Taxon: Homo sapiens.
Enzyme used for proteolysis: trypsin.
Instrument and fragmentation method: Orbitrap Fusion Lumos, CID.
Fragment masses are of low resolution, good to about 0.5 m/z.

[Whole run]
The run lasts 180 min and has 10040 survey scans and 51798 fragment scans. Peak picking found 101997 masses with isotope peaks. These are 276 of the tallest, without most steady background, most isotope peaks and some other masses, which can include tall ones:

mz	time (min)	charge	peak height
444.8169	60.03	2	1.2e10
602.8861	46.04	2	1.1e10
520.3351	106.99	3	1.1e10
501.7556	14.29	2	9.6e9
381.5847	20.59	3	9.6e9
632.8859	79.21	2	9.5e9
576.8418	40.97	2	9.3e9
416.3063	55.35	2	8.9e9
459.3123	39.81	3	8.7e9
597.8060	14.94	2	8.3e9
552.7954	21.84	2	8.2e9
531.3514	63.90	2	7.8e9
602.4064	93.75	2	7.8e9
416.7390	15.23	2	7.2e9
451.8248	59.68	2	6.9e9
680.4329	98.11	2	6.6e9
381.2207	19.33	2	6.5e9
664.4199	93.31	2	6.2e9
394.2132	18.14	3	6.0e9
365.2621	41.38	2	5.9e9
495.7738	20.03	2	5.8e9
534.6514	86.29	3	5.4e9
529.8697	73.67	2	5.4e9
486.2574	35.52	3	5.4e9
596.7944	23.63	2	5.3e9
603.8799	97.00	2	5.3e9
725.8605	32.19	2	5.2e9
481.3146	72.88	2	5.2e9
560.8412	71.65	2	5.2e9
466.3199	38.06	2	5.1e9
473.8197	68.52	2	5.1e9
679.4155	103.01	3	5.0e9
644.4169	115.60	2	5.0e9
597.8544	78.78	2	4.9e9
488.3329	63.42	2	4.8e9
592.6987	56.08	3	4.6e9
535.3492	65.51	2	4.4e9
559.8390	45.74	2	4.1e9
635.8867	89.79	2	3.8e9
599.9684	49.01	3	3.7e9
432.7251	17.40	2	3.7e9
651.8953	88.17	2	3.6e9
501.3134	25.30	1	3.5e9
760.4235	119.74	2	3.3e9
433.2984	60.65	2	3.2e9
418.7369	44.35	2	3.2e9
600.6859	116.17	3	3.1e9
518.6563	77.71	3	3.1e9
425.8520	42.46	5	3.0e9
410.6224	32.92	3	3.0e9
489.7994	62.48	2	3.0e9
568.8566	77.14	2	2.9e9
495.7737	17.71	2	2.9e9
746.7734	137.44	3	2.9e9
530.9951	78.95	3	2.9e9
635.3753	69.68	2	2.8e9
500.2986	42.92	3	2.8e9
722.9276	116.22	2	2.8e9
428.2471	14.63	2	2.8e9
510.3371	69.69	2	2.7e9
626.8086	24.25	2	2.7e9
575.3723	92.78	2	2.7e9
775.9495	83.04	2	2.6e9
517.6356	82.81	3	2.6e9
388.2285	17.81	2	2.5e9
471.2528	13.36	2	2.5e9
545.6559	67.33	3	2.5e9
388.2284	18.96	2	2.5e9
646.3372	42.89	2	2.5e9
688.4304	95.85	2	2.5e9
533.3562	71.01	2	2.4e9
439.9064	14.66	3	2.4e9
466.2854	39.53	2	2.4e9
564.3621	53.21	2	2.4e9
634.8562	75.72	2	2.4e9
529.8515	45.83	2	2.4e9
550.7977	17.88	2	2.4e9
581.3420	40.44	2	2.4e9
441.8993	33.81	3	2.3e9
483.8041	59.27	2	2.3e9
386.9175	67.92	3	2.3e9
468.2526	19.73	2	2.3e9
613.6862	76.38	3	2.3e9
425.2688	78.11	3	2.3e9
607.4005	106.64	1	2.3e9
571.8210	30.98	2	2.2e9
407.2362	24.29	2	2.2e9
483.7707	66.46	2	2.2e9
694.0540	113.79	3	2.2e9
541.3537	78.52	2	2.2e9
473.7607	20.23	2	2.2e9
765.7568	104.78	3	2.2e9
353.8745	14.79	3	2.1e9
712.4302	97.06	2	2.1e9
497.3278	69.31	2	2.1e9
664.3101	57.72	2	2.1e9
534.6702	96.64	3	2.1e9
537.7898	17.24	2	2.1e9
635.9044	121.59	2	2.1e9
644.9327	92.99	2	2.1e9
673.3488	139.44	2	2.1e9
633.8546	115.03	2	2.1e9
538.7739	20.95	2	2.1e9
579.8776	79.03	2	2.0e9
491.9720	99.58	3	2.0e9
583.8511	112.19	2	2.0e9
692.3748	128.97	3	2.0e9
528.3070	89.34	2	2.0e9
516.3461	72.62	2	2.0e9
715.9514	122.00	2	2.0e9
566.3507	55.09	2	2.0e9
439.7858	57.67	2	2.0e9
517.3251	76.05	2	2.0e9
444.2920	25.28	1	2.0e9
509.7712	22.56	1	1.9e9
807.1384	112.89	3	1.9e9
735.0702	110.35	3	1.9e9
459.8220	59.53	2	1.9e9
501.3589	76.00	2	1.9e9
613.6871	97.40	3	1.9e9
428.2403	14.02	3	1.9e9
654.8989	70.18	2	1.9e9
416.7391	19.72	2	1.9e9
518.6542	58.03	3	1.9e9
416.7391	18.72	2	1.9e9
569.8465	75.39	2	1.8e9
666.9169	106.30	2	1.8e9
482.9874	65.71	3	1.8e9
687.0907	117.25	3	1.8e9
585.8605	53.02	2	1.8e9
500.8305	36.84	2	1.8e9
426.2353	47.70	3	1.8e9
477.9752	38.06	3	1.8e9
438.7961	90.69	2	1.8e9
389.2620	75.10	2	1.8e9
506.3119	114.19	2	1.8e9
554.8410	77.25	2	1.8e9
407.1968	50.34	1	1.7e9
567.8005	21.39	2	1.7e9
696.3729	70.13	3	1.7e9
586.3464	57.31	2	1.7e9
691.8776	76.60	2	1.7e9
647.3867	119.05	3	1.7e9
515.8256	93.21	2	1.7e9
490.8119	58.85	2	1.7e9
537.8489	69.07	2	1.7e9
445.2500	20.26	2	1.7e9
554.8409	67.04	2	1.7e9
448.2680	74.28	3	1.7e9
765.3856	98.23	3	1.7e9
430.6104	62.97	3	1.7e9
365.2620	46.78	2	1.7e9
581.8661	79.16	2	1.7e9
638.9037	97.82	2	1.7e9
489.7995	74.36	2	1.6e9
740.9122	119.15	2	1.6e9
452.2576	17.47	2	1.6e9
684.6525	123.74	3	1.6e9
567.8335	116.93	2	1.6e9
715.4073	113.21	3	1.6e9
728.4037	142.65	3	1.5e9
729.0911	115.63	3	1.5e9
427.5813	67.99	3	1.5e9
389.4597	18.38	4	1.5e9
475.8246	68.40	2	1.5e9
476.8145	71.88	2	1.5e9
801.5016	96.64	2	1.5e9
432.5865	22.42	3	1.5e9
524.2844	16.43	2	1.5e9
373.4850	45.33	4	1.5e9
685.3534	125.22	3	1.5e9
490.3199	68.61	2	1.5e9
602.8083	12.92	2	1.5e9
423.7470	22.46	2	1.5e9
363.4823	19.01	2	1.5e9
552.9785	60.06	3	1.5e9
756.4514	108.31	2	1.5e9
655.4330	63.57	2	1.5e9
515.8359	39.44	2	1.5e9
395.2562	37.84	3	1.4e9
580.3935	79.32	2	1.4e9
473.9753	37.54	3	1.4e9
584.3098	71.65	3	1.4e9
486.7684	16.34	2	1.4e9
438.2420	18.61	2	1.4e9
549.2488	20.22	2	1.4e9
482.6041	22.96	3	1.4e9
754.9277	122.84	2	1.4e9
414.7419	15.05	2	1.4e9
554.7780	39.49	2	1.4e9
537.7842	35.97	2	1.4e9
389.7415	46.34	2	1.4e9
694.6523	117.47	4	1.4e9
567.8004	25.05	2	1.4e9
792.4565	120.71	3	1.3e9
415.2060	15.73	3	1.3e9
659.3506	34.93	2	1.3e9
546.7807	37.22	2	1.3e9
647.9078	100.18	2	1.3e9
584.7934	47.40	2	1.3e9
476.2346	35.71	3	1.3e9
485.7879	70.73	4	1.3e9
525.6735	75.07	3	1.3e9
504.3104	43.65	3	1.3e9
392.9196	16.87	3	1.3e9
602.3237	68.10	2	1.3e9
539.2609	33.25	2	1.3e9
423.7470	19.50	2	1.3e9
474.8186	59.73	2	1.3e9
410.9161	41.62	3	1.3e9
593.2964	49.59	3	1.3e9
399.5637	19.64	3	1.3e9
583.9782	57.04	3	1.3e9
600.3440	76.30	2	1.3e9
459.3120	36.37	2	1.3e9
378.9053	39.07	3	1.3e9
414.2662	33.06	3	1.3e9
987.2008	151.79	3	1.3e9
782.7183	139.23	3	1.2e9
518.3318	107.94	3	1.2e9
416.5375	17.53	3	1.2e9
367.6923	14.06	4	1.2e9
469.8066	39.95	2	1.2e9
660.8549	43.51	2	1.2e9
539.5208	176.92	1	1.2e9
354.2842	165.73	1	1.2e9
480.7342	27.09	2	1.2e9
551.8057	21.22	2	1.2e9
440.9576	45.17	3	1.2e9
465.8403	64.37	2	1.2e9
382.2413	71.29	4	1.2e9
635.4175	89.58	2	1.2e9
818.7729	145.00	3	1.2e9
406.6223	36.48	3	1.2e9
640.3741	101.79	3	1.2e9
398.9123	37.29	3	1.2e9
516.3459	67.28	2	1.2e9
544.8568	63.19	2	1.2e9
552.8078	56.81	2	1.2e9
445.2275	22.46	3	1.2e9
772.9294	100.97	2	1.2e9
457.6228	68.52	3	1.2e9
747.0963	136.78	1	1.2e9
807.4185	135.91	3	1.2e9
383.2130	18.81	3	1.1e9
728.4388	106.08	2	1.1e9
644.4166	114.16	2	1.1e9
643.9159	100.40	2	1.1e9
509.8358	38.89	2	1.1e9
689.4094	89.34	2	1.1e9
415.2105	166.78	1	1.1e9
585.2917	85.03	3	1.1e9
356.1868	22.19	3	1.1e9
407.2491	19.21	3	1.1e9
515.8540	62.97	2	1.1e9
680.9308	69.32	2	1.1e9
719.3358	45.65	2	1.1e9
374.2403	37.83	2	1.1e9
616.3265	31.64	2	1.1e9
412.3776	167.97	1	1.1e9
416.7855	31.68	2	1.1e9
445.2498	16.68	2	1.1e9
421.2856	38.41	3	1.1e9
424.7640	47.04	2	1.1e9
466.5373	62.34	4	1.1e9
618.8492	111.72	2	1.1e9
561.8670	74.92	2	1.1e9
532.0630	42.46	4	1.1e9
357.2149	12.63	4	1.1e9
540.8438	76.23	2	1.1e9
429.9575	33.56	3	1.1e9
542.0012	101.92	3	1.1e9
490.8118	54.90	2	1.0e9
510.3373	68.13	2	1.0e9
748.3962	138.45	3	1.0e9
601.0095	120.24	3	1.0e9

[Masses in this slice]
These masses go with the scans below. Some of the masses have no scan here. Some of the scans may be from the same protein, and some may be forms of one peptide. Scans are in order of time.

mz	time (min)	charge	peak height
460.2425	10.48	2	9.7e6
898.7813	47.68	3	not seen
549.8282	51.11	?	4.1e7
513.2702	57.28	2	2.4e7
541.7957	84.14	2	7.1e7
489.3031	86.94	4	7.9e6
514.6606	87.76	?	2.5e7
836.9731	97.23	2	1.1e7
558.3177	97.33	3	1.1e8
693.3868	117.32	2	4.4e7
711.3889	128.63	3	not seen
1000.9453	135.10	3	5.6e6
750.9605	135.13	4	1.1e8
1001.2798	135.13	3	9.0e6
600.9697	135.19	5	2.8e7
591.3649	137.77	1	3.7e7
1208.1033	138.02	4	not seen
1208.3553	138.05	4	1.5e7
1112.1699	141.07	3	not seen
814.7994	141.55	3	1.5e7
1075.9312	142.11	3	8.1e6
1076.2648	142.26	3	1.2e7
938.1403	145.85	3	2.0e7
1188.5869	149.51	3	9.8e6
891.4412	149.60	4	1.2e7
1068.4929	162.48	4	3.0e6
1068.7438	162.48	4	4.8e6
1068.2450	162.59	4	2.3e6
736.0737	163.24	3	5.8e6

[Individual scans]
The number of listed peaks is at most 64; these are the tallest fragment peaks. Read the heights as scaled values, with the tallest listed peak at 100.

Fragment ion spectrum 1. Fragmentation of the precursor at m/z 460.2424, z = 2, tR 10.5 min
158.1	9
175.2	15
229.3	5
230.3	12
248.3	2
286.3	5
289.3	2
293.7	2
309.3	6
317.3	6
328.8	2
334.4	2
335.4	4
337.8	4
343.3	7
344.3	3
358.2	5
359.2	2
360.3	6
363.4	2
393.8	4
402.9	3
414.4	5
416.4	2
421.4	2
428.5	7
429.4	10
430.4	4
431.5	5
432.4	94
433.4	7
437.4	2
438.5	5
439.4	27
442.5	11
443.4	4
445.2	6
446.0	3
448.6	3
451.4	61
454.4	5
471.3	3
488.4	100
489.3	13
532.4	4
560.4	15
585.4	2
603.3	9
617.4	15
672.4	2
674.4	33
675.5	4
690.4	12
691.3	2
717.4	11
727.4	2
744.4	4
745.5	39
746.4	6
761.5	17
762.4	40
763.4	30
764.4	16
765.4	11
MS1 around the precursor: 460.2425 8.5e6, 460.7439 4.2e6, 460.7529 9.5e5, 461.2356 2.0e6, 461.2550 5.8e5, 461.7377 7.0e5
Likeliest peptide: [+229.1629]-SDGAGGAR [firm, 99%]
Protein: La-related protein 1 (LARP1, Q6PKG0)
Ion assignments: 158.1 is y1-NH3, 175.2 is y1, 229.3 is y2-NH3, 286.3 is y3-NH3, 289.3 is a1, 317.3 is b1, 343.3 is y4-NH3, 360.3 is y4, 432.4 is b2, 433.4 is b2 13C, 451.4 is precursor-H2O 2+, 488.4 is y6, 489.3 is b3, 532.4 is a4, 560.4 is b4, 585.4 is y7-H2O, 603.3 is y7, 617.4 is b5, 674.4 is b6, 675.5 is b6 13C, 717.4 is a7, 727.4 is b7-H2O, 745.5 is b7, 746.4 is b7 13C

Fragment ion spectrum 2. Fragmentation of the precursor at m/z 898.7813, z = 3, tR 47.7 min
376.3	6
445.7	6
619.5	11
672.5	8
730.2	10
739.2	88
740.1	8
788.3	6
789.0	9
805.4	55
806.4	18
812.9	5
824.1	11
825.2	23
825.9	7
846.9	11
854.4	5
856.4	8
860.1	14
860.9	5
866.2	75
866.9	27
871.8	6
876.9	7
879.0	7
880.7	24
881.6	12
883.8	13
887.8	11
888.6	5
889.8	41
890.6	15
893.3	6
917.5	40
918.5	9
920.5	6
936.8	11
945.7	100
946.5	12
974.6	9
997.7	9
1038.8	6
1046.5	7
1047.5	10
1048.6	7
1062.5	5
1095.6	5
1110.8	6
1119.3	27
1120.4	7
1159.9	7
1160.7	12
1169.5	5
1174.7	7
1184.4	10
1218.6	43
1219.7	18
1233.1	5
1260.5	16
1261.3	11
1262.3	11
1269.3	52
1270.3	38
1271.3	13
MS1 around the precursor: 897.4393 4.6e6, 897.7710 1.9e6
Likeliest peptide: [+229.1629]-VENETDEGDK[+229.1629]AQDGENEK[+229.1629] [firm, 99%]
Protein: SWI/SNF complex subunit SMARCC1 (SMARCC1, Q92922)
Ion assignments: 376.3 is y1, 619.5 is y3, 739.2 is y9 2+, 805.4 is y5, 806.4 is y5 13C, 824.1 is b11 2+, 825.2 is y11 2+, 879.0 is b12-H2O 2+, 880.7 is y12-H2O 2+, 889.8 is y12 2+, 917.5 is b6, 918.5 is b6 13C, 920.5 is y6, 945.7 is b13 2+, 997.7 is y14 2+, 1038.8 is b15 2+, 1046.5 is b7, 1095.6 is b16 2+, 1119.3 is y16 2+, 1174.7 is y17-H2O 2+, 1218.6 is b9, 1219.7 is b9 13C

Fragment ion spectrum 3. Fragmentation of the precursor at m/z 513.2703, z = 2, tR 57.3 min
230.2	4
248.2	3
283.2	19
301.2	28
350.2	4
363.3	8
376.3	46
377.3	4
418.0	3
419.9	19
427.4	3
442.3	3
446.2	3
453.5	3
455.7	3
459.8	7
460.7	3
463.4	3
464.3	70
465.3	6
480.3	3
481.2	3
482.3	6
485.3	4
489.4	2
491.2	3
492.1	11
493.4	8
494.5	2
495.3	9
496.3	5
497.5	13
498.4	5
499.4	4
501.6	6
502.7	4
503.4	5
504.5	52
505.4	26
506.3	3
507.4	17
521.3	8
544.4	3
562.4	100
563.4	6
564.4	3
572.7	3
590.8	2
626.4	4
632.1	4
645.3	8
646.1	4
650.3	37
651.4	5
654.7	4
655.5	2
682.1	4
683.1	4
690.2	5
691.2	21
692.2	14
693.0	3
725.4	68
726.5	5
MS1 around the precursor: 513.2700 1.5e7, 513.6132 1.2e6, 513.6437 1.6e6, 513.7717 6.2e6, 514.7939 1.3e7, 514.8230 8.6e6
Likeliest peptide: unknown

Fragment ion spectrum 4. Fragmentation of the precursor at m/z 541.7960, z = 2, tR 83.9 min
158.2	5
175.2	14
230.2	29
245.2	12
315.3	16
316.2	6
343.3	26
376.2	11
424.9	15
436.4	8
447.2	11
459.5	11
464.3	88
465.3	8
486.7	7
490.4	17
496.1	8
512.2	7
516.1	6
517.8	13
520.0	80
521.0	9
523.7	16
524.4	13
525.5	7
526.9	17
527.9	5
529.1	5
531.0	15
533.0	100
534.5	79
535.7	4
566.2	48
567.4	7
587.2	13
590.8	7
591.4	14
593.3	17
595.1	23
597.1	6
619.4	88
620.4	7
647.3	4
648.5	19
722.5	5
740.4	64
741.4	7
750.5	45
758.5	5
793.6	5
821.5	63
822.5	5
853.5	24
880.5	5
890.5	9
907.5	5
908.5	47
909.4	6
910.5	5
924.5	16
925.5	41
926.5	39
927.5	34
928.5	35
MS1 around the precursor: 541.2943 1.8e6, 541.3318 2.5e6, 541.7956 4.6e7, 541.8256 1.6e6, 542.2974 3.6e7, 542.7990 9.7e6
Likeliest peptide: [+229.1629]-LFEMASR [firm, 99%]
Protein: Ribosomal RNA processing protein 1 homolog A (RRP1, P56182)
Ion assignments: 158.2 is y1-NH3, 175.2 is y1, 245.2 is y2-NH3, 315.3 is a1, 343.3 is b1, 447.2 is y4-NH3, 464.3 is y4, 465.3 is y4 13C, 490.4 is b2, 533.0 is precursor-H2O 2+, 591.4 is a3, 593.3 is y5, 619.4 is b3, 620.4 is b3 13C, 740.4 is y6, 741.4 is y6 13C, 750.5 is b4, 793.6 is a5, 821.5 is b5, 822.5 is b5 13C, 890.5 is b6-H2O, 908.5 is b6, 909.4 is b6 13C

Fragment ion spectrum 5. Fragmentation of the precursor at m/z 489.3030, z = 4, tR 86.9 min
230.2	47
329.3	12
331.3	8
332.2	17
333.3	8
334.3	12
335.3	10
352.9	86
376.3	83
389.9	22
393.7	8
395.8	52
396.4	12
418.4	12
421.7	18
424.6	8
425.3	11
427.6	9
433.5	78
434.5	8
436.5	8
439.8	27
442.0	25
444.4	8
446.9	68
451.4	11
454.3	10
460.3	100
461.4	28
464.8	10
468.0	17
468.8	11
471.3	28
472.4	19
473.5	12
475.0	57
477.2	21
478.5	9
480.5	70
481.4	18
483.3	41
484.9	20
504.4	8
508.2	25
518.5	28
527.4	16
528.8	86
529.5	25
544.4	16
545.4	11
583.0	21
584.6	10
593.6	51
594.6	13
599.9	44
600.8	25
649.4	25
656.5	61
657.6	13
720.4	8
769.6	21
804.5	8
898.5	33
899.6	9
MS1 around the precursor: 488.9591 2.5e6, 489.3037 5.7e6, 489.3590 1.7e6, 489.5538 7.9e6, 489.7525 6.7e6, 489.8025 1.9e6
Likeliest peptide: [+229.1629]-LALELEHEK[+229.1629]GK[+229.1629] [firm, 99%]
Protein: Golgin subfamily A member 3 (GOLGA3, Q08378)
Ion assignments: 352.9 is y5 3+, 376.3 is y1, 433.5 is y2, 434.5 is y2 13C, 460.3 is y4 2+, 518.5 is b7 2+, 527.4 is b3, 528.8 is y5 2+, 583.0 is b8 2+, 593.6 is y6 2+, 656.5 is b4, 657.6 is b4 13C, 769.6 is b5, 898.5 is b6, 899.6 is b6 13C

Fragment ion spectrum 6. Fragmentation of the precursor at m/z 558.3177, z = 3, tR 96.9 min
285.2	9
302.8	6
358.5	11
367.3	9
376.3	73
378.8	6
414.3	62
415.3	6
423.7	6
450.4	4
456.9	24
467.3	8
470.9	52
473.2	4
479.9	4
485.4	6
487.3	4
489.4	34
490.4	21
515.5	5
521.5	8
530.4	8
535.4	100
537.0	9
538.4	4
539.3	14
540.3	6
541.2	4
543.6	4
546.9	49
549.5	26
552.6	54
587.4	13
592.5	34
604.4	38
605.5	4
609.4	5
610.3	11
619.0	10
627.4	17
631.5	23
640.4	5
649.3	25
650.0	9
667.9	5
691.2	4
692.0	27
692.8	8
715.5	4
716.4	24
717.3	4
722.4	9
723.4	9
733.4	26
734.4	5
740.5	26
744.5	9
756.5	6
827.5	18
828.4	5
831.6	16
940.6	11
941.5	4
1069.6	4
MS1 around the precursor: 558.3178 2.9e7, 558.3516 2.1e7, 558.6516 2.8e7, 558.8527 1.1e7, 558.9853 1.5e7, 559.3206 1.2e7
Likeliest peptide: [+229.1629]-HFLEAIENNK[+229.1629] [firm, 99%]
Protein: Zinc finger CCCH domain-containing protein 15 (ZC3H15, Q8WU90)
Ion assignments: 302.8 is y3 2+, 367.3 is b1, 376.3 is y1, 378.8 is b4 2+, 414.3 is b5 2+, 423.7 is y5 2+, 470.9 is b6 2+, 490.4 is y2, 535.4 is b7 2+, 552.6 is precursor-H2O 3+, 587.4 is y3-NH3, 592.5 is b8 2+, 604.4 is y3, 605.5 is y3 13C, 609.4 is b3-H2O, 627.4 is b3, 640.4 is b9-H2O 2+, 649.3 is b9 2+, 715.5 is y4-H2O, 716.4 is y4-NH3, 717.3 is y4-NH3 13C, 733.4 is y4, 734.4 is y4 13C, 756.5 is b4, 827.5 is b5, 828.4 is b5 13C, 940.6 is b6, 941.5 is b6 13C, 1069.6 is b7

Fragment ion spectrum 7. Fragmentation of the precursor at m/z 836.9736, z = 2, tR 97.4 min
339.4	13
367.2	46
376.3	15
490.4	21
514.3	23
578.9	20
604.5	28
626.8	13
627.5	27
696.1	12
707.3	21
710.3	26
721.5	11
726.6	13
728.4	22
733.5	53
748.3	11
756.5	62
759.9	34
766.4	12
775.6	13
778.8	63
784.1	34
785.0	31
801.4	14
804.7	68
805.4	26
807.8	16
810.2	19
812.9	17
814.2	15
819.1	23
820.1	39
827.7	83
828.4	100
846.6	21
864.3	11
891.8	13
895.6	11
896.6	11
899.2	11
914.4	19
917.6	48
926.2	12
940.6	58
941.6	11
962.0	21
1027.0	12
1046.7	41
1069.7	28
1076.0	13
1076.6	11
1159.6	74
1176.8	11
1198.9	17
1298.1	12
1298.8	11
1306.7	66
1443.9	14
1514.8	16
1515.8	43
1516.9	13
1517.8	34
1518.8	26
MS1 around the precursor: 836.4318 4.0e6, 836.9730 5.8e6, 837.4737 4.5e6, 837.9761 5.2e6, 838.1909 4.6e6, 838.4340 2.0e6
The same neutral mass as scan 6, at another charge. Shared peaks include scan 6's b3, b4, b6, b7, y1, y2, y3 and y4.
Likeliest peptide: [+229.1629]-HFLEAIENNK[+229.1629] [firm, 99%]
Protein: Zinc finger CCCH domain-containing protein 15 (ZC3H15, Q8WU90)
Ion assignments: 339.4 is a1, 367.2 is b1, 376.3 is y1, 490.4 is y2, 514.3 is b2, 604.5 is y3, 627.5 is b3, 728.4 is a4, 733.5 is y4, 756.5 is b4, 828.4 is precursor-H2O 2+, 846.6 is y5, 917.6 is y6, 940.6 is b6, 941.6 is b6 13C, 1046.7 is y7, 1069.7 is b7, 1159.6 is y8, 1306.7 is y9

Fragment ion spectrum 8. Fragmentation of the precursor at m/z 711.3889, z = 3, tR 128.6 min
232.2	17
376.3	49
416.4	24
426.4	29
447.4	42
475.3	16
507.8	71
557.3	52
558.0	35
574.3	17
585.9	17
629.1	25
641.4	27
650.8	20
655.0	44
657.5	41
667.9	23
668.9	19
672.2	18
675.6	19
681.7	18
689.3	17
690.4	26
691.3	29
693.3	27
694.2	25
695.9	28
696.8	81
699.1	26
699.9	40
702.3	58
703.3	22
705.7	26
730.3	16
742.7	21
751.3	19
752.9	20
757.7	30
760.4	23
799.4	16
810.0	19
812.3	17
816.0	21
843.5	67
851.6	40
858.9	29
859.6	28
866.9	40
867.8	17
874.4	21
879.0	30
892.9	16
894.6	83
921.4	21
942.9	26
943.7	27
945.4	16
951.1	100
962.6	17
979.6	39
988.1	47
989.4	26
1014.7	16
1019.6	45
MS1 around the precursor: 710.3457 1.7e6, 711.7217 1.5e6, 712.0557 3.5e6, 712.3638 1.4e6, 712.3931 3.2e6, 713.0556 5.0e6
Likeliest peptide: [+229.1629]-APNILLYVGSDSQEALGR [good, 90%]
Protein: Biotin--protein ligase (HLCS, P50747)
Ion assignments: 232.2 is y2, 416.4 is y4, 585.9 is b9 2+, 641.4 is y12 2+, 705.7 is precursor-H2O 3+, 730.3 is b12 2+, 760.4 is y7, 851.6 is b6, 858.9 is b14 2+ or y16-H2O 2+, 894.6 is b15 2+, 951.1 is b16 2+, 962.6 is y9, 979.6 is b17 2+, 1014.7 is b7, 1019.6 is y10

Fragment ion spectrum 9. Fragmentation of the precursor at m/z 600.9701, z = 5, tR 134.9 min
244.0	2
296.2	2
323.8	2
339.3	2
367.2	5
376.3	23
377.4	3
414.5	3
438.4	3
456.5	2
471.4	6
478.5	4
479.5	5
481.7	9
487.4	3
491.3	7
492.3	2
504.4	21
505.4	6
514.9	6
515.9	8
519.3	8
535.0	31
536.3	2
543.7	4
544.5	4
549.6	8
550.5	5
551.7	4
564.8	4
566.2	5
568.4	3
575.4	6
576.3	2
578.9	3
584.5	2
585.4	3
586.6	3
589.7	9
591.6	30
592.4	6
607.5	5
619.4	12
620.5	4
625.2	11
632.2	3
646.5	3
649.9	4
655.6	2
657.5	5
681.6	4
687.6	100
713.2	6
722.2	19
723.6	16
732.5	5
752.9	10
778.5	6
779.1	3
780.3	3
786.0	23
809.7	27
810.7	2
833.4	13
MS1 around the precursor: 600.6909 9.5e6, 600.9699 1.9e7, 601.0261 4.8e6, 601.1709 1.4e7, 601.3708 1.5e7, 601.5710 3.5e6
Likeliest peptide: [+229.1629]-K[+229.1629]ELQELNELFK[+229.1629]PVVAAQK[+229.1629] [firm, 99%]
Protein: Zinc finger CCCH domain-containing protein 15 (ZC3H15, Q8WU90)
Ion assignments: 376.3 is y1, 377.4 is y1 13C, 504.4 is y2, 505.4 is y2 13C, 535.0 is b5-H2O 2+, 575.4 is y3, 576.3 is y3 13C, 646.5 is y4, 687.6 is b11 3+, 722.2 is b8 2+, 723.6 is y9 2+, 752.9 is b13 3+, 786.0 is b14 3+, 809.7 is b15 3+, 833.4 is b16 3+

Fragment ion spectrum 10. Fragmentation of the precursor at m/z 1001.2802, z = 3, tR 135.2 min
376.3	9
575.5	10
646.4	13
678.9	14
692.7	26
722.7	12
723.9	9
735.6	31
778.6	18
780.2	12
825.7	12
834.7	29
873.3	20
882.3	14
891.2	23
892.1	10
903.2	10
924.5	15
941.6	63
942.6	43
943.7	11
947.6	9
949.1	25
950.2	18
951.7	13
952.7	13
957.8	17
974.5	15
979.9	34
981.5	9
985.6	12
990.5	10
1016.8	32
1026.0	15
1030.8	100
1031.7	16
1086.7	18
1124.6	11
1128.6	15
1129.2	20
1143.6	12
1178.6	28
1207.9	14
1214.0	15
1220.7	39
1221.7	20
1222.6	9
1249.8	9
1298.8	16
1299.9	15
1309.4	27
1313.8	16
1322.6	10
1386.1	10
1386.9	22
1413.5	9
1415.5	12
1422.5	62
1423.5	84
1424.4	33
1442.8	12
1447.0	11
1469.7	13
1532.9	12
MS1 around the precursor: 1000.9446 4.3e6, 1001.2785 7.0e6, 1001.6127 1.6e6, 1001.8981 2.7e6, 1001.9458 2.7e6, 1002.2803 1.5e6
Likeliest peptide: [+229.1629]-K[+229.1629]ELQELNELFK[+229.1629]PVVAAQK[+229.1629] with an M+1 precursor [good, 90%]; or [+229.1629]-K[+229.1629]ELQELN[+0.9840]ELFK[+229.1629]PVVAAQK[+229.1629] [speculative, 5%]
Deamidation and a 13C precursor both add about 1 Da.
Protein: Zinc finger CCCH domain-containing protein 15 (ZC3H15, Q8WU90)
Ion assignments for the leading candidate: 376.3 is y1, 575.5 is y3, 646.4 is y4, 778.6 is b9 2+, 780.2 is y10 2+, 924.5 is y7-NH3, 941.6 is y7, 942.6 is y7 13C, 1030.8 is b11 2+, 1086.7 is b5 or y15 2+, 1128.6 is b13 2+, 1143.6 is y16 2+, 1178.6 is b14 2+, 1207.9 is y17 2+, 1214.0 is b15 2+, 1298.8 is y8, 1299.9 is y8 13C, 1313.8 is b7, 1442.8 is b8

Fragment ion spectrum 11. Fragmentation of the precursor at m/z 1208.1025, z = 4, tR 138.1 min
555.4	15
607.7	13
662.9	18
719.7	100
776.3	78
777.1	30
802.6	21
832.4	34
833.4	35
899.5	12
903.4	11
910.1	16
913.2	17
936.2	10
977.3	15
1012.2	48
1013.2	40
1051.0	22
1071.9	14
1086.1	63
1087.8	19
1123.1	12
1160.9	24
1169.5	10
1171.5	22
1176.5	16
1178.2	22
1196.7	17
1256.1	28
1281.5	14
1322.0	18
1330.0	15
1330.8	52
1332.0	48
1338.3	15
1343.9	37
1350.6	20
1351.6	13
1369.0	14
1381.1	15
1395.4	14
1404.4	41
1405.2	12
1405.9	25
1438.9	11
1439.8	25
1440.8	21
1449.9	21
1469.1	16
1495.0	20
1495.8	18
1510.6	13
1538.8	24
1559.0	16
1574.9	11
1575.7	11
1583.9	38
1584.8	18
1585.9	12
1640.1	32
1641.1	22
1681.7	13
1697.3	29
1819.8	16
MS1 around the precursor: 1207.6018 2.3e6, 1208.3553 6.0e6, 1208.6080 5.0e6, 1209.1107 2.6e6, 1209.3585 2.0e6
Likeliest peptide: [+229.1629]-NTK[+229.1629]PPLSQLLIC[+57.0215]Q[+0.9840]AFPAVAQC[+57.0215]TLHTDDNATMQNGGEC[+57.0215]LR [tentative, 50%]; or [+229.1629]-NTK[+229.1629]PPLSQ[+0.9840]LLIC[+57.0215]QAFPAVAQC[+57.0215]TLHTDDNATMQNGGEC[+57.0215]LR [speculative, 25%]; or [+229.1629]-NTK[+229.1629]PPLSQLLIC[+57.0215]QAFPAVAQC[+57.0215]TLHTDDNATMQNGGEC[+57.0215]LR with an M+1 precursor [speculative, 5%]; or something else [speculative, 20%]
Protein: Importin-9 (IPO9, Q96P70), if the peptide is right
Ion assignments for the leading candidate: 555.4 is b6 2+, 662.9 is b8 2+, 719.7 is b9 2+, 776.3 is b10 2+, 802.6 is b3, 832.4 is b11 2+, 899.5 is b4, 910.1 is y16 2+, 936.2 is y25 3+, 977.3 is b13 2+, 1086.1 is b15 2+, 1160.9 is y20 2+ or b27 3+, 1169.5 is y31 3+, 1196.7 is b7 or y21 2+, 1281.5 is y23 2+, 1330.0 is y24 2+, 1350.6 is y12, 1351.6 is y12 13C, 1449.9 is b22 2+, 1574.9 is b24 2+ or y28-H2O 2+, 1583.9 is y28 2+, 1640.1 is y29 2+, 1681.7 is y15

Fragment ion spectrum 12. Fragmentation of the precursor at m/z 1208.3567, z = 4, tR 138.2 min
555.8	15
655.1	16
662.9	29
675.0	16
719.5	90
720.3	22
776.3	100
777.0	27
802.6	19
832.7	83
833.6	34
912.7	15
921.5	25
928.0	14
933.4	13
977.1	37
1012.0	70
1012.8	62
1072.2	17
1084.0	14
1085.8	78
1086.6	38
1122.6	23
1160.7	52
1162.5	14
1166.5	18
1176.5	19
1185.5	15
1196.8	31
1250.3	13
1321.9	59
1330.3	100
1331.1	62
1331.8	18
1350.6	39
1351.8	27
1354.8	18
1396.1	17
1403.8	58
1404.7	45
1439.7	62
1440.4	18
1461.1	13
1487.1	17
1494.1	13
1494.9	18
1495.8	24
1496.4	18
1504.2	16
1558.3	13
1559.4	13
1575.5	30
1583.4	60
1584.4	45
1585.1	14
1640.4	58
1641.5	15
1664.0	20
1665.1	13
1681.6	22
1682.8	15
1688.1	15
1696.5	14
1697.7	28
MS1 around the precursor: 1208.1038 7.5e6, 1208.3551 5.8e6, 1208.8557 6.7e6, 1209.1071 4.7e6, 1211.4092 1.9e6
Likeliest peptide: [+229.1629]-NTK[+229.1629]PPLSQLLIC[+57.0215]QAFPAVAQC[+57.0215]TLHTDDNATMQNGGEC[+57.0215]LR with an M+2 precursor [good, 85%]; or something else [speculative, 15%]
Protein: Importin-9 (IPO9, Q96P70)
Ion assignments: 662.9 is b8 2+, 719.5 is b9 2+, 776.3 is b10 2+, 802.6 is b3, 832.7 is b11 2+, 912.7 is b12 2+, 933.4 is y8, 1012.0 is b14 2+, 1085.8 is b15 2+, 1196.8 is b7 or y21 2+, 1330.3 is y24 2+, 1350.6 is y12, 1403.8 is y25 2+, 1440.4 is b22-H2O 2+, 1495.8 is y38 3+, 1583.4 is y28 2+, 1664.0 is b11, 1665.1 is b11 13C, 1681.6 is y15, 1682.8 is y15 13C, 1696.5 is y30 2+

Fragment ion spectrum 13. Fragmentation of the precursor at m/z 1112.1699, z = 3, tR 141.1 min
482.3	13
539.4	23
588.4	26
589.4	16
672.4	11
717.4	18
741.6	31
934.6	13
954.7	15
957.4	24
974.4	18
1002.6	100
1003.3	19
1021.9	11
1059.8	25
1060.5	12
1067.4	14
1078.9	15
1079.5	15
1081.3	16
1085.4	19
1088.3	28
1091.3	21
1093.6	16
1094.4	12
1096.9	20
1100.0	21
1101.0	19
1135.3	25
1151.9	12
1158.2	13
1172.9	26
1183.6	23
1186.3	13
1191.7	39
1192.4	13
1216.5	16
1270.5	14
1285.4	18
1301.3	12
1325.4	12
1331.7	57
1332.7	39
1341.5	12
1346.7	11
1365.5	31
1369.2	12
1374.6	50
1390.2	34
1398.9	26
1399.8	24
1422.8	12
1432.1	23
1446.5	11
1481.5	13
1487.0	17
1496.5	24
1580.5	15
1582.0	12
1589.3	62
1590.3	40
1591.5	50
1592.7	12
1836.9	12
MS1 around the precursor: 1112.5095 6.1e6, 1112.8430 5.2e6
Likeliest peptide: [+229.1629]-DQDEQEELDFLFDEEMEQMDGRK[+229.1629] [good, 90%]
Protein: La-related protein 1 (LARP1, Q6PKG0)
Ion assignments: 588.4 is b3, 717.4 is b4, 741.6 is y10 2+, 974.4 is b6, 1002.6 is y14 2+, 1216.5 is b8, 1331.7 is b9, 1332.7 is b9 13C, 1374.6 is y20 2+, 1422.8 is y21-H2O 2+, 1432.1 is y21 2+

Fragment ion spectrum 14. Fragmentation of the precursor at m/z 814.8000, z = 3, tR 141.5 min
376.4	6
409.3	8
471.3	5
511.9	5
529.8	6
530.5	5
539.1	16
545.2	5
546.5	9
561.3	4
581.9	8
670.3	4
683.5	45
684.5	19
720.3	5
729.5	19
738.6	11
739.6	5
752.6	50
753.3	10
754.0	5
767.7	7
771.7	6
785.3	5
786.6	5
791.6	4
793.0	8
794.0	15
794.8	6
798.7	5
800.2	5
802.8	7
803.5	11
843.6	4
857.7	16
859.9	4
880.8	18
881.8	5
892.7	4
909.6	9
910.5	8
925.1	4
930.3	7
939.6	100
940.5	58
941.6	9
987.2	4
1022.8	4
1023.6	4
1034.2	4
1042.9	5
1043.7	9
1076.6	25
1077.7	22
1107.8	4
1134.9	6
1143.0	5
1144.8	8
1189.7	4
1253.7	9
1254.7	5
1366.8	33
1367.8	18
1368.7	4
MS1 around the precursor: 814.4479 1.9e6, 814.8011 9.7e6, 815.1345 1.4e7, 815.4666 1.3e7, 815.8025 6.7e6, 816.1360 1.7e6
Likeliest peptide: [+229.1629]-QILVPELC[+57.0215]AIHPIPASLWR [firm, 99%]
Protein: Endoribonuclease Dicer (DICER1, Q9UPY3)
Ion assignments: 471.3 is b2, 539.1 is y9 2+, 561.3 is y4, 683.5 is b4, 684.5 is b4 13C, 729.5 is y6, 752.6 is b11 2+, 857.7 is b13 2+, 880.8 is y15 2+, 909.6 is b6, 939.6 is y8, 940.5 is y8 13C, 1022.8 is b7, 1076.6 is y9, 1077.7 is y9 13C, 1134.9 is b18 2+, 1189.7 is y10, 1253.7 is b9, 1254.7 is b9 13C, 1366.8 is b10, 1367.8 is b10 13C

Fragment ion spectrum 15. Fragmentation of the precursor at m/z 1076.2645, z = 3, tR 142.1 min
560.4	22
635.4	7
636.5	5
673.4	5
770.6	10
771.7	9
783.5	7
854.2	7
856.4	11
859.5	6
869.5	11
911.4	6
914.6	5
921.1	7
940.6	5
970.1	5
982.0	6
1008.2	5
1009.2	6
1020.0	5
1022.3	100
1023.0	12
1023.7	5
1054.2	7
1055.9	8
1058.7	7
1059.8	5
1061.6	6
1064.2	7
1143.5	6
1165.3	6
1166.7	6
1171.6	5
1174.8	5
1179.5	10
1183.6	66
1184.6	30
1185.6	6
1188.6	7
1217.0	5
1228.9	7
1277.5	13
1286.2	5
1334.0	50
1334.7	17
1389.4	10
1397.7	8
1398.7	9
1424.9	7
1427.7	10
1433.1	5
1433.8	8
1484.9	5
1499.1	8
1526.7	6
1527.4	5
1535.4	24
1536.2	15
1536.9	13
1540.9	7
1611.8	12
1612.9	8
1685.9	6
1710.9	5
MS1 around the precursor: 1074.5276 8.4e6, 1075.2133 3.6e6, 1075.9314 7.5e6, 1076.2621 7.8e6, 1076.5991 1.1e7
Likeliest peptide: [+229.1629]-MAQPIVAFTVVEVAK[+229.1629]PNIGENWPTR with an M+1 precursor [firm, 98%]
Protein: RNA helicase aquarius (AQR, O60306)
Ion assignments: 560.4 is b3, 673.4 is y5, 856.4 is y13 2+, 859.5 is y7, 869.5 is b6, 940.6 is b7, 970.1 is y15 2+, 1022.3 is b15 2+, 1171.6 is b9-NH3, 1179.5 is y19 2+, 1183.6 is y10, 1184.6 is y10 13C, 1188.6 is b9, 1228.9 is y20 2+, 1277.5 is b20 2+, 1334.0 is y22 2+, 1334.7 is b21 2+, 1397.7 is y23 2+, 1427.7 is b22 2+, 1433.8 is y24 2+, 1540.9 is y11, 1611.8 is y12, 1612.9 is y12 13C, 1685.9 is b14, 1710.9 is y13

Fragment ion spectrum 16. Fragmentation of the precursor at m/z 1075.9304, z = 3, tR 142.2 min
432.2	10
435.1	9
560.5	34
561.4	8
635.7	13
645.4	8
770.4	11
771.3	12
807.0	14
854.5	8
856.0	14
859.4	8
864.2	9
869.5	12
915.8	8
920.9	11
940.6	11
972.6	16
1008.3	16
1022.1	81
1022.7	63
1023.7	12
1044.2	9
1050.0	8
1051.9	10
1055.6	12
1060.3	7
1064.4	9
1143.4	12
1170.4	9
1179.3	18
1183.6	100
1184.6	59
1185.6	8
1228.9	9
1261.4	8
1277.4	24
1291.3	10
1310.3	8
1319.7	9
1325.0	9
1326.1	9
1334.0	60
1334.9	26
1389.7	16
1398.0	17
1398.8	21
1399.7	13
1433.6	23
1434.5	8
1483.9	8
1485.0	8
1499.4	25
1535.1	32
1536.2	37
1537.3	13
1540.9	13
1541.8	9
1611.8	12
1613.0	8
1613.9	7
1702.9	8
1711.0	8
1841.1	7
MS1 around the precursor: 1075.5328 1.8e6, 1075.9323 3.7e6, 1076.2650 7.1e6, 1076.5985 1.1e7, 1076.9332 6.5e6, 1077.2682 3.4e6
Likeliest peptide: [+229.1629]-MAQPIVAFTVVEVAK[+229.1629]PNIGENWPTR [firm, 99%]
Protein: RNA helicase aquarius (AQR, O60306)
Ion assignments: 432.2 is b2, 560.5 is b3, 561.4 is b3 13C, 770.4 is b5, 856.0 is y13 2+, 859.4 is y7, 869.5 is b6, 920.9 is y14 2+, 940.6 is b7, 972.6 is y8, 1022.1 is b15 2+, 1170.4 is y19-H2O 2+, 1179.3 is y19 2+, 1183.6 is y10, 1184.6 is y10 13C, 1228.9 is y20 2+, 1277.4 is b20 2+, 1334.0 is y22 2+, 1398.0 is y23 2+, 1433.6 is y24 2+, 1540.9 is y11, 1541.8 is y11 13C, 1611.8 is y12, 1613.0 is y12 13C, 1711.0 is y13

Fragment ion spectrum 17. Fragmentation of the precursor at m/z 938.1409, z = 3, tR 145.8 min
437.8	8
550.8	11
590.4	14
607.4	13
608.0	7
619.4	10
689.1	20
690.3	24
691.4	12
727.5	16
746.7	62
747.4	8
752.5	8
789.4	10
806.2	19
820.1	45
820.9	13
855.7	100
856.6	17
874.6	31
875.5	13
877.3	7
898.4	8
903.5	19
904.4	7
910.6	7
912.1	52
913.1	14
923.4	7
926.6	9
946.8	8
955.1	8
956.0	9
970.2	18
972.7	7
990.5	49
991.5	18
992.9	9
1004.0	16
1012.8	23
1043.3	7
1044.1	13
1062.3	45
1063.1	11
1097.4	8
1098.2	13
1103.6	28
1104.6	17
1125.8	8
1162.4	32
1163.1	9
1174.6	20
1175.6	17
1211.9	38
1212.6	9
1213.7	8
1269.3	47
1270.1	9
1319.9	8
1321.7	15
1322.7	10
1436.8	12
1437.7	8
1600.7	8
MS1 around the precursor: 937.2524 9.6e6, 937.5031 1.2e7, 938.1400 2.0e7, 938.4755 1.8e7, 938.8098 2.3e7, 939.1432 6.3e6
Likeliest peptide: [+229.1629]-AAFAHFPELYDFALSNVAEVDTR [firm, 99%]
Protein: RNA helicase aquarius (AQR, O60306)
Ion assignments: 437.8 is b6 2+, 550.8 is b8 2+, 590.4 is b4, 607.4 is b9 2+, 619.4 is y5, 689.1 is b10 2+, 690.3 is y6, 691.4 is y6 13C, 727.5 is b5, 746.7 is b11 2+, 789.4 is y7, 820.1 is b12 2+, 855.7 is b13 2+, 874.6 is b6, 875.5 is b6 13C, 903.5 is y8, 904.4 is y8 13C, 912.1 is b14 2+, 946.8 is b15-H2O 2+, 956.0 is b15 2+, 970.2 is y17 2+, 990.5 is y9, 991.5 is y9 13C, 1012.8 is b16 2+, 1062.3 is b17 2+, 1097.4 is b18 2+, 1103.6 is y10, 1104.6 is y10 13C, 1162.4 is b19 2+, 1174.6 is y11, 1175.6 is y11 13C, 1211.9 is b20 2+, 1269.3 is b21 2+, 1319.9 is b22 2+, 1321.7 is y12, 1322.7 is y12 13C, 1436.8 is y13, 1437.7 is y13 13C

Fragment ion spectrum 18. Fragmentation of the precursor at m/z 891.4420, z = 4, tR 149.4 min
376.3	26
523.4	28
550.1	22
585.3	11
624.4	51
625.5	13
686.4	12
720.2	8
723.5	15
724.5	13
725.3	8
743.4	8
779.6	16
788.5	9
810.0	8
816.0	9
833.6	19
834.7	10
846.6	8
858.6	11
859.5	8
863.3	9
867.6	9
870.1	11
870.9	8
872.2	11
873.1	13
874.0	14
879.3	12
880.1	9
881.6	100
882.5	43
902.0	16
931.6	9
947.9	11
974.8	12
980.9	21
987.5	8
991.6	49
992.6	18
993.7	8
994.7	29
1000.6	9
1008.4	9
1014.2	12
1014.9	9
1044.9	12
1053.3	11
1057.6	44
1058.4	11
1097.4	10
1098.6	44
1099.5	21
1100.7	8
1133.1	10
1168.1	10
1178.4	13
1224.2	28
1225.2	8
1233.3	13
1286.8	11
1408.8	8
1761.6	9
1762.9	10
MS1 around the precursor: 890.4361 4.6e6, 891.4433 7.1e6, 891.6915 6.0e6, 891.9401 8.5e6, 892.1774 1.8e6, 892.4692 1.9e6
Likeliest peptide: [+229.1629]-IFETLGTPTEEQWPDMC[+57.0215]SLPDYVTFK[+229.1629] [good, 90%]
Protein: Cyclin-dependent kinase 7 (CDK7, P50613)
Ion assignments: 376.3 is y1, 523.4 is y2, 550.1 is y7 2+, 624.4 is y3, 625.5 is y3 13C, 723.5 is y4, 788.5 is b12 2+, 833.6 is b5, 834.7 is b5 13C, 881.6 is b13 2+, 987.5 is b15 2+, 991.6 is b7, 992.6 is b7 13C, 994.7 is y14 2+, 1053.3 is b16 2+, 1098.6 is y7, 1099.5 is y7 13C, 1133.1 is b17 2+, 1224.2 is b19-H2O 2+, 1233.3 is b19 2+, 1286.8 is y19 2+

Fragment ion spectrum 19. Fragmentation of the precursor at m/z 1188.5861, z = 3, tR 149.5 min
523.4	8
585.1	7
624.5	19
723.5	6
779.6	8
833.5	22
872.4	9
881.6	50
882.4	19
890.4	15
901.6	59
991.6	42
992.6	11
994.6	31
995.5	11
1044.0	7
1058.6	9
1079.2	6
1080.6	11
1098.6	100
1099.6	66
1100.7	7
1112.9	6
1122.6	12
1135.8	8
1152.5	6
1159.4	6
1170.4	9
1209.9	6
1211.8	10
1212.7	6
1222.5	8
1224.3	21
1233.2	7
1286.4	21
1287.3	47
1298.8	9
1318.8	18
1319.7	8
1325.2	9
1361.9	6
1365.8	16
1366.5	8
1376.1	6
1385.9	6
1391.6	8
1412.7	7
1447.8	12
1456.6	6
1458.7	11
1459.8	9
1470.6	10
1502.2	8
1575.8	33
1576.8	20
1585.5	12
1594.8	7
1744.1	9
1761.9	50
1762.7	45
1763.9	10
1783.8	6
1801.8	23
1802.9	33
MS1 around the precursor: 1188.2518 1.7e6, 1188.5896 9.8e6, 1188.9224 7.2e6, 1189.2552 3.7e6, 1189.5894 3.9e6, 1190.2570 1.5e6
Likeliest peptide: [+229.1629]-IFETLGTPTEEQWPDMC[+57.0215]SLPDYVTFK[+229.1629] with an M+1 precursor [firm, 98%]
Protein: Cyclin-dependent kinase 7 (CDK7, P50613)
Ion assignments: 523.4 is y2, 624.5 is y3, 723.5 is y4, 833.5 is b5, 872.4 is b13-H2O 2+ or b6-H2O, 881.6 is b13 2+, 890.4 is b6, 901.6 is y13 2+, 991.6 is b7, 992.6 is b7 13C, 994.6 is y14 2+, 1044.0 is b16-H2O 2+, 1058.6 is y15 2+, 1080.6 is y7-H2O, 1098.6 is y7, 1099.6 is y7 13C, 1211.8 is y8, 1212.7 is y8 13C, 1224.3 is b19-H2O 2+, 1233.2 is b19 2+, 1286.4 is y19 2+, 1298.8 is y9, 1318.8 is b10, 1319.7 is b10 13C, 1365.8 is y21 2+, 1447.8 is b11, 1458.7 is y10, 1459.8 is y10 13C, 1470.6 is b23 2+, 1575.8 is b12, 1576.8 is b12 13C, 1585.5 is b25-H2O 2+, 1761.9 is b13, 1762.7 is b13 13C, 1783.8 is y13-H2O, 1801.8 is y13

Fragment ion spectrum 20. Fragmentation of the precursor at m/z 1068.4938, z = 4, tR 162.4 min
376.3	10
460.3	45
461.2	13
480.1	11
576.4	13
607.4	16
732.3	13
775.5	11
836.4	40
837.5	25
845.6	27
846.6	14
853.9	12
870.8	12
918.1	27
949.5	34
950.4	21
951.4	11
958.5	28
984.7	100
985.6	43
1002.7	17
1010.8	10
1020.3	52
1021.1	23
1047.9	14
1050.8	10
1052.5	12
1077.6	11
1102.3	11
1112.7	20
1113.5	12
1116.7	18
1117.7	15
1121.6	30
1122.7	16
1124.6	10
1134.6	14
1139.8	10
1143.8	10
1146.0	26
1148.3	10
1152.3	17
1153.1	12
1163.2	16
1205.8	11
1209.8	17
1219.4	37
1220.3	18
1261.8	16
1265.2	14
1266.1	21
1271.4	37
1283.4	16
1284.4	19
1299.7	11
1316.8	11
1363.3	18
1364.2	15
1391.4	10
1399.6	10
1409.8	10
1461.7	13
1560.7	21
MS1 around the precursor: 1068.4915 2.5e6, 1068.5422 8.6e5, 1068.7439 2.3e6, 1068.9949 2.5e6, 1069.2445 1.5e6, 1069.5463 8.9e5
Likeliest peptide: [+229.1629]-DC[+57.0215]AGVILYSAEC[+57.0215]ATQVALDGIQC[+57.0215]FGGN[+0.9840]GYINDFPMGR with an M+1 precursor [fair, 70%]; or [+229.1629]-DC[+57.0215]AGVILYSAEC[+57.0215]ATQVALDGIQC[+57.0215]FGGNGYIN[+0.9840]DFPMGR with an M+1 precursor [speculative, 10%]; or something else [speculative, 20%]
Protein: Isovaleryl-CoA dehydrogenase, mitochondrial (IVD, P26440), if the peptide is right
Ion assignments for the leading candidate: 460.3 is y4, 461.2 is y4 13C, 607.4 is y5, 732.3 is b5, 836.4 is y7, 837.5 is y7 13C, 845.6 is b6, 846.6 is b6 13C, 949.5 is y8, 950.4 is y8 13C, 958.5 is b7, 984.7 is b16 2+, 1002.7 is y18 2+, 1020.3 is b17 2+, 1112.7 is y9, 1113.5 is y9 13C, 1116.7 is y20 2+, 1121.6 is b8, 1122.7 is b8 13C, 1152.3 is y21 2+, 1219.4 is b21 2+, 1283.4 is b22 2+, 1363.3 is b23 2+

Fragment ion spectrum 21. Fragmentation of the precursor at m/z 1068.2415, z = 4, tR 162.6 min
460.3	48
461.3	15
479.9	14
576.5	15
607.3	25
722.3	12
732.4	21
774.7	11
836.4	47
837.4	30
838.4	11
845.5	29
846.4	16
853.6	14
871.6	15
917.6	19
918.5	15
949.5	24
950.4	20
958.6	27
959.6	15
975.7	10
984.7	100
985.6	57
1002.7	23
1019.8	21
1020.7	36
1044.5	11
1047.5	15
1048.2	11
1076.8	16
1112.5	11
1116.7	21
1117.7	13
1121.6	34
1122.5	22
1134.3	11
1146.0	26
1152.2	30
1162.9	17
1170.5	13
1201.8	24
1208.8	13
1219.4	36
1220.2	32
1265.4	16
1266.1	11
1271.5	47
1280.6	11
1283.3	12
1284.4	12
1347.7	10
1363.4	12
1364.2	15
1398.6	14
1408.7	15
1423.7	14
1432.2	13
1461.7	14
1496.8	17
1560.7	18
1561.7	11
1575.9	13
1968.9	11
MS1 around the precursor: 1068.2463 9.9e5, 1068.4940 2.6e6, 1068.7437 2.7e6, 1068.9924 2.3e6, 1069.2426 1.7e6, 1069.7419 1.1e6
Likeliest peptide: [+229.1629]-DC[+57.0215]AGVILYSAEC[+57.0215]ATQVALDGIQC[+57.0215]FGGN[+0.9840]GYINDFPMGR [fair, 70%]; or [+229.1629]-DC[+57.0215]AGVILYSAEC[+57.0215]ATQVALDGIQC[+57.0215]FGGNGYIN[+0.9840]DFPMGR [speculative, 5%]; or something else [speculative, 25%]
Too few site-determining ions to place the modification firmly.
Protein: Isovaleryl-CoA dehydrogenase, mitochondrial (IVD, P26440), if the peptide is right
Ion assignments for the leading candidate: 460.3 is y4, 461.3 is y4 13C, 479.9 is b7 2+, 607.3 is y5, 722.3 is y6, 732.4 is b5, 836.4 is y7, 837.4 is y7 13C, 845.5 is b6, 846.4 is b6 13C, 853.6 is y15 2+, 917.6 is y16 2+, 949.5 is y8, 958.6 is b7, 959.6 is b7 13C, 984.7 is b16 2+, 1002.7 is y18 2+, 1076.8 is b18 2+, 1112.5 is y9, 1116.7 is y20 2+, 1121.6 is b8, 1122.5 is b8 13C, 1134.3 is b19 2+, 1152.2 is y21 2+, 1162.9 is b20 2+, 1201.8 is y22 2+, 1208.8 is b9, 1219.4 is b21 2+, 1283.3 is b22 2+, 1363.4 is b23 2+, 1398.6 is y13, 1408.7 is b11

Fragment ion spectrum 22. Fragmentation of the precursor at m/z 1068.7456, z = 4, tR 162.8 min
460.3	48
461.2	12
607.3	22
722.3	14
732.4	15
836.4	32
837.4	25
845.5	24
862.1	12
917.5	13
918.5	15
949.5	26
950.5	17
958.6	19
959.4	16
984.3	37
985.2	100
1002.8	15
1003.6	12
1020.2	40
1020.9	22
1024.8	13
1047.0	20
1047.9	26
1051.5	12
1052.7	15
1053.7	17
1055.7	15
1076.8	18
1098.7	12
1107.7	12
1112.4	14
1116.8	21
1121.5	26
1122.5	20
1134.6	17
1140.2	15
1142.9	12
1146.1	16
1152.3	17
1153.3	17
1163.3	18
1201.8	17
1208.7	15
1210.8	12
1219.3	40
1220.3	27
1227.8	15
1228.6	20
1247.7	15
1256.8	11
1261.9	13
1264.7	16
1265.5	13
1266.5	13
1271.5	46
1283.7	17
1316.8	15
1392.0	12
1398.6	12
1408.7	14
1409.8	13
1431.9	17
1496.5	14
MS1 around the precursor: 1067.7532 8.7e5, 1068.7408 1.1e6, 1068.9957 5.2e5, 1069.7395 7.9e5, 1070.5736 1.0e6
Likeliest peptide: [+229.1629]-DC[+57.0215]AGVILYSAEC[+57.0215]ATQVALDGIQC[+57.0215]FGGN[+0.9840]GYINDFPMGR with an M+2 precursor [fair, 75%]; or [+229.1629]-DC[+57.0215]AGVILYSAEC[+57.0215]ATQVALDGIQC[+57.0215]FGGNGYIN[+0.9840]DFPMGR with an M+2 precursor [speculative, 5%]; or something else [speculative, 20%]
Protein: Isovaleryl-CoA dehydrogenase, mitochondrial (IVD, P26440), if the peptide is right
Ion assignments for the leading candidate: 460.3 is y4, 461.2 is y4 13C, 607.3 is y5, 722.3 is y6, 732.4 is b5, 836.4 is y7, 845.5 is b6, 917.5 is y16 2+, 949.5 is y8, 950.5 is y8 13C, 958.6 is b7, 1002.8 is y18 2+, 1020.2 is b17 2+, 1076.8 is b18 2+, 1112.4 is y9, 1116.8 is y20 2+, 1121.5 is b8, 1122.5 is b8 13C, 1152.3 is y21 2+, 1201.8 is y22 2+, 1208.7 is b9, 1219.3 is b21 2+, 1398.6 is y13, 1408.7 is b11, 1409.8 is b11 13C, 1431.9 is y26 2+, 1496.5 is y27 2+

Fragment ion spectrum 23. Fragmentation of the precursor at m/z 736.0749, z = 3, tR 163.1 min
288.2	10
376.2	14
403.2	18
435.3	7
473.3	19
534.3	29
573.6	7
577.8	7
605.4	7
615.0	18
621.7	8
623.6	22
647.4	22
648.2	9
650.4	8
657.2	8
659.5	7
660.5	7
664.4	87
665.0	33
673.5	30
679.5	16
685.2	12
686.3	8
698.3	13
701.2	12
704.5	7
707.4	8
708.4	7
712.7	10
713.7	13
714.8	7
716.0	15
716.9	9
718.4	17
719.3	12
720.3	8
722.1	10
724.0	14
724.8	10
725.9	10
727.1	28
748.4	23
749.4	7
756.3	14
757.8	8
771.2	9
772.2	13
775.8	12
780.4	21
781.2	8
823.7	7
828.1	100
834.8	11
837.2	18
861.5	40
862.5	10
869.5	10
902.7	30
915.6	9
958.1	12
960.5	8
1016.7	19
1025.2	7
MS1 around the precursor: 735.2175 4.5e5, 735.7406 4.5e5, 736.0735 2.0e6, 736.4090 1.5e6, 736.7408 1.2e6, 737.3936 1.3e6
Likeliest peptide: [+229.1629]-NAGNAVLFETVLTIMDIR [firm, 99%]
Protein: AP-1 complex subunit gamma-like 2 (AP1G2, O75843)
Ion assignments: 288.2 is y2, 403.2 is y3, 534.3 is y4, 615.0 is b10-H2O 2+, 647.4 is y5, 657.2 is b5, 660.5 is y11-H2O 2+, 664.4 is b11-H2O 2+, 673.5 is b11 2+, 748.4 is y6, 749.4 is y6 13C, 756.3 is b6, 780.4 is b13 2+, 828.1 is b14-H2O 2+, 837.2 is b14 2+, 861.5 is y7, 862.5 is y7 13C, 869.5 is b7, 902.7 is b15 2+, 960.5 is y8, 1016.7 is b17 2+ or b8

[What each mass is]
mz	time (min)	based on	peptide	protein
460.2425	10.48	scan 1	[+229.1629]-SDGAGGAR	LARP1
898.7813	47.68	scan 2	[+229.1629]-VENETDEGDK[+229.1629]AQDGENEK[+229.1629]	SMARCC1
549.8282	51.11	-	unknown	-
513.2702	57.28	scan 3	unknown	-
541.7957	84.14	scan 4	[+229.1629]-LFEMASR	RRP1
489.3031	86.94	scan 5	[+229.1629]-LALELEHEK[+229.1629]GK[+229.1629]	GOLGA3
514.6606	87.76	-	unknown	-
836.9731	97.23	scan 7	[+229.1629]-HFLEAIENNK[+229.1629]	ZC3H15
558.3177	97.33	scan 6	[+229.1629]-HFLEAIENNK[+229.1629]	ZC3H15
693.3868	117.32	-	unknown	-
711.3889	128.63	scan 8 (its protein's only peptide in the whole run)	[+229.1629]-APNILLYVGSDSQEALGR	HLCS (rests on one peptide)
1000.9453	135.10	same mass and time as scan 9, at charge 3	[+229.1629]-K[+229.1629]ELQELNELFK[+229.1629]PVVAAQK[+229.1629]	ZC3H15
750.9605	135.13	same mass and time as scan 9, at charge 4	[+229.1629]-K[+229.1629]ELQELNELFK[+229.1629]PVVAAQK[+229.1629]	ZC3H15
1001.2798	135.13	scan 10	[+229.1629]-K[+229.1629]ELQELNELFK[+229.1629]PVVAAQK[+229.1629] with an M+1 precursor	ZC3H15
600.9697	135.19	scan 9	[+229.1629]-K[+229.1629]ELQELNELFK[+229.1629]PVVAAQK[+229.1629]	ZC3H15
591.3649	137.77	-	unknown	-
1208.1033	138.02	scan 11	[+229.1629]-NTK[+229.1629]PPLSQLLIC[+57.0215]Q[+0.9840]AFPAVAQC[+57.0215]TLHTDDNATMQNGGEC[+57.0215]LR (uncertain)	IPO9, if the peptide is right
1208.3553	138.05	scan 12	[+229.1629]-NTK[+229.1629]PPLSQLLIC[+57.0215]QAFPAVAQC[+57.0215]TLHTDDNATMQNGGEC[+57.0215]LR with an M+2 precursor	IPO9
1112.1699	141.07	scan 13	[+229.1629]-DQDEQEELDFLFDEEMEQMDGRK[+229.1629]	LARP1
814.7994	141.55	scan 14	[+229.1629]-QILVPELC[+57.0215]AIHPIPASLWR	DICER1
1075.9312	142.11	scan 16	[+229.1629]-MAQPIVAFTVVEVAK[+229.1629]PNIGENWPTR	AQR
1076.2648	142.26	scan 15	[+229.1629]-MAQPIVAFTVVEVAK[+229.1629]PNIGENWPTR with an M+1 precursor	AQR
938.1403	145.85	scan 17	[+229.1629]-AAFAHFPELYDFALSNVAEVDTR	AQR
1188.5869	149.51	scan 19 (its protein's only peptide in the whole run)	[+229.1629]-IFETLGTPTEEQWPDMC[+57.0215]SLPDYVTFK[+229.1629] with an M+1 precursor	CDK7 (rests on one peptide)
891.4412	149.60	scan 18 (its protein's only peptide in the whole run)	[+229.1629]-IFETLGTPTEEQWPDMC[+57.0215]SLPDYVTFK[+229.1629]	CDK7 (rests on one peptide)
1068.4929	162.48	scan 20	[+229.1629]-DC[+57.0215]AGVILYSAEC[+57.0215]ATQVALDGIQC[+57.0215]FGGN[+0.9840]GYINDFPMGR with an M+1 precursor (uncertain)	IVD, if the peptide is right
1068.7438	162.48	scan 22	[+229.1629]-DC[+57.0215]AGVILYSAEC[+57.0215]ATQVALDGIQC[+57.0215]FGGN[+0.9840]GYINDFPMGR with an M+2 precursor (uncertain)	IVD, if the peptide is right
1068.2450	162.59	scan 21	[+229.1629]-DC[+57.0215]AGVILYSAEC[+57.0215]ATQVALDGIQC[+57.0215]FGGN[+0.9840]GYINDFPMGR (uncertain)	IVD, if the peptide is right
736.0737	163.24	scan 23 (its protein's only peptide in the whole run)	[+229.1629]-NAGNAVLFETVLTIMDIR	AP1G2 (rests on one peptide)

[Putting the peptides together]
- Scans 1 and 13: 2 peptides of La-related protein 1 (LARP1, Q6PKG0). These scans cover residues 327-334 and 598-620 of its 1096 residues.
- Scans 6, 7, 9 and 10: 2 peptides of Zinc finger CCCH domain-containing protein 15 (ZC3H15, Q8WU90). These scans cover residues 76-93 and 182-191 of its 426 residues.
- Scans 15, 16 and 17: 2 peptides of RNA helicase aquarius (AQR, O60306). These scans cover residues 340-362 and 510-534 of its 1485 residues.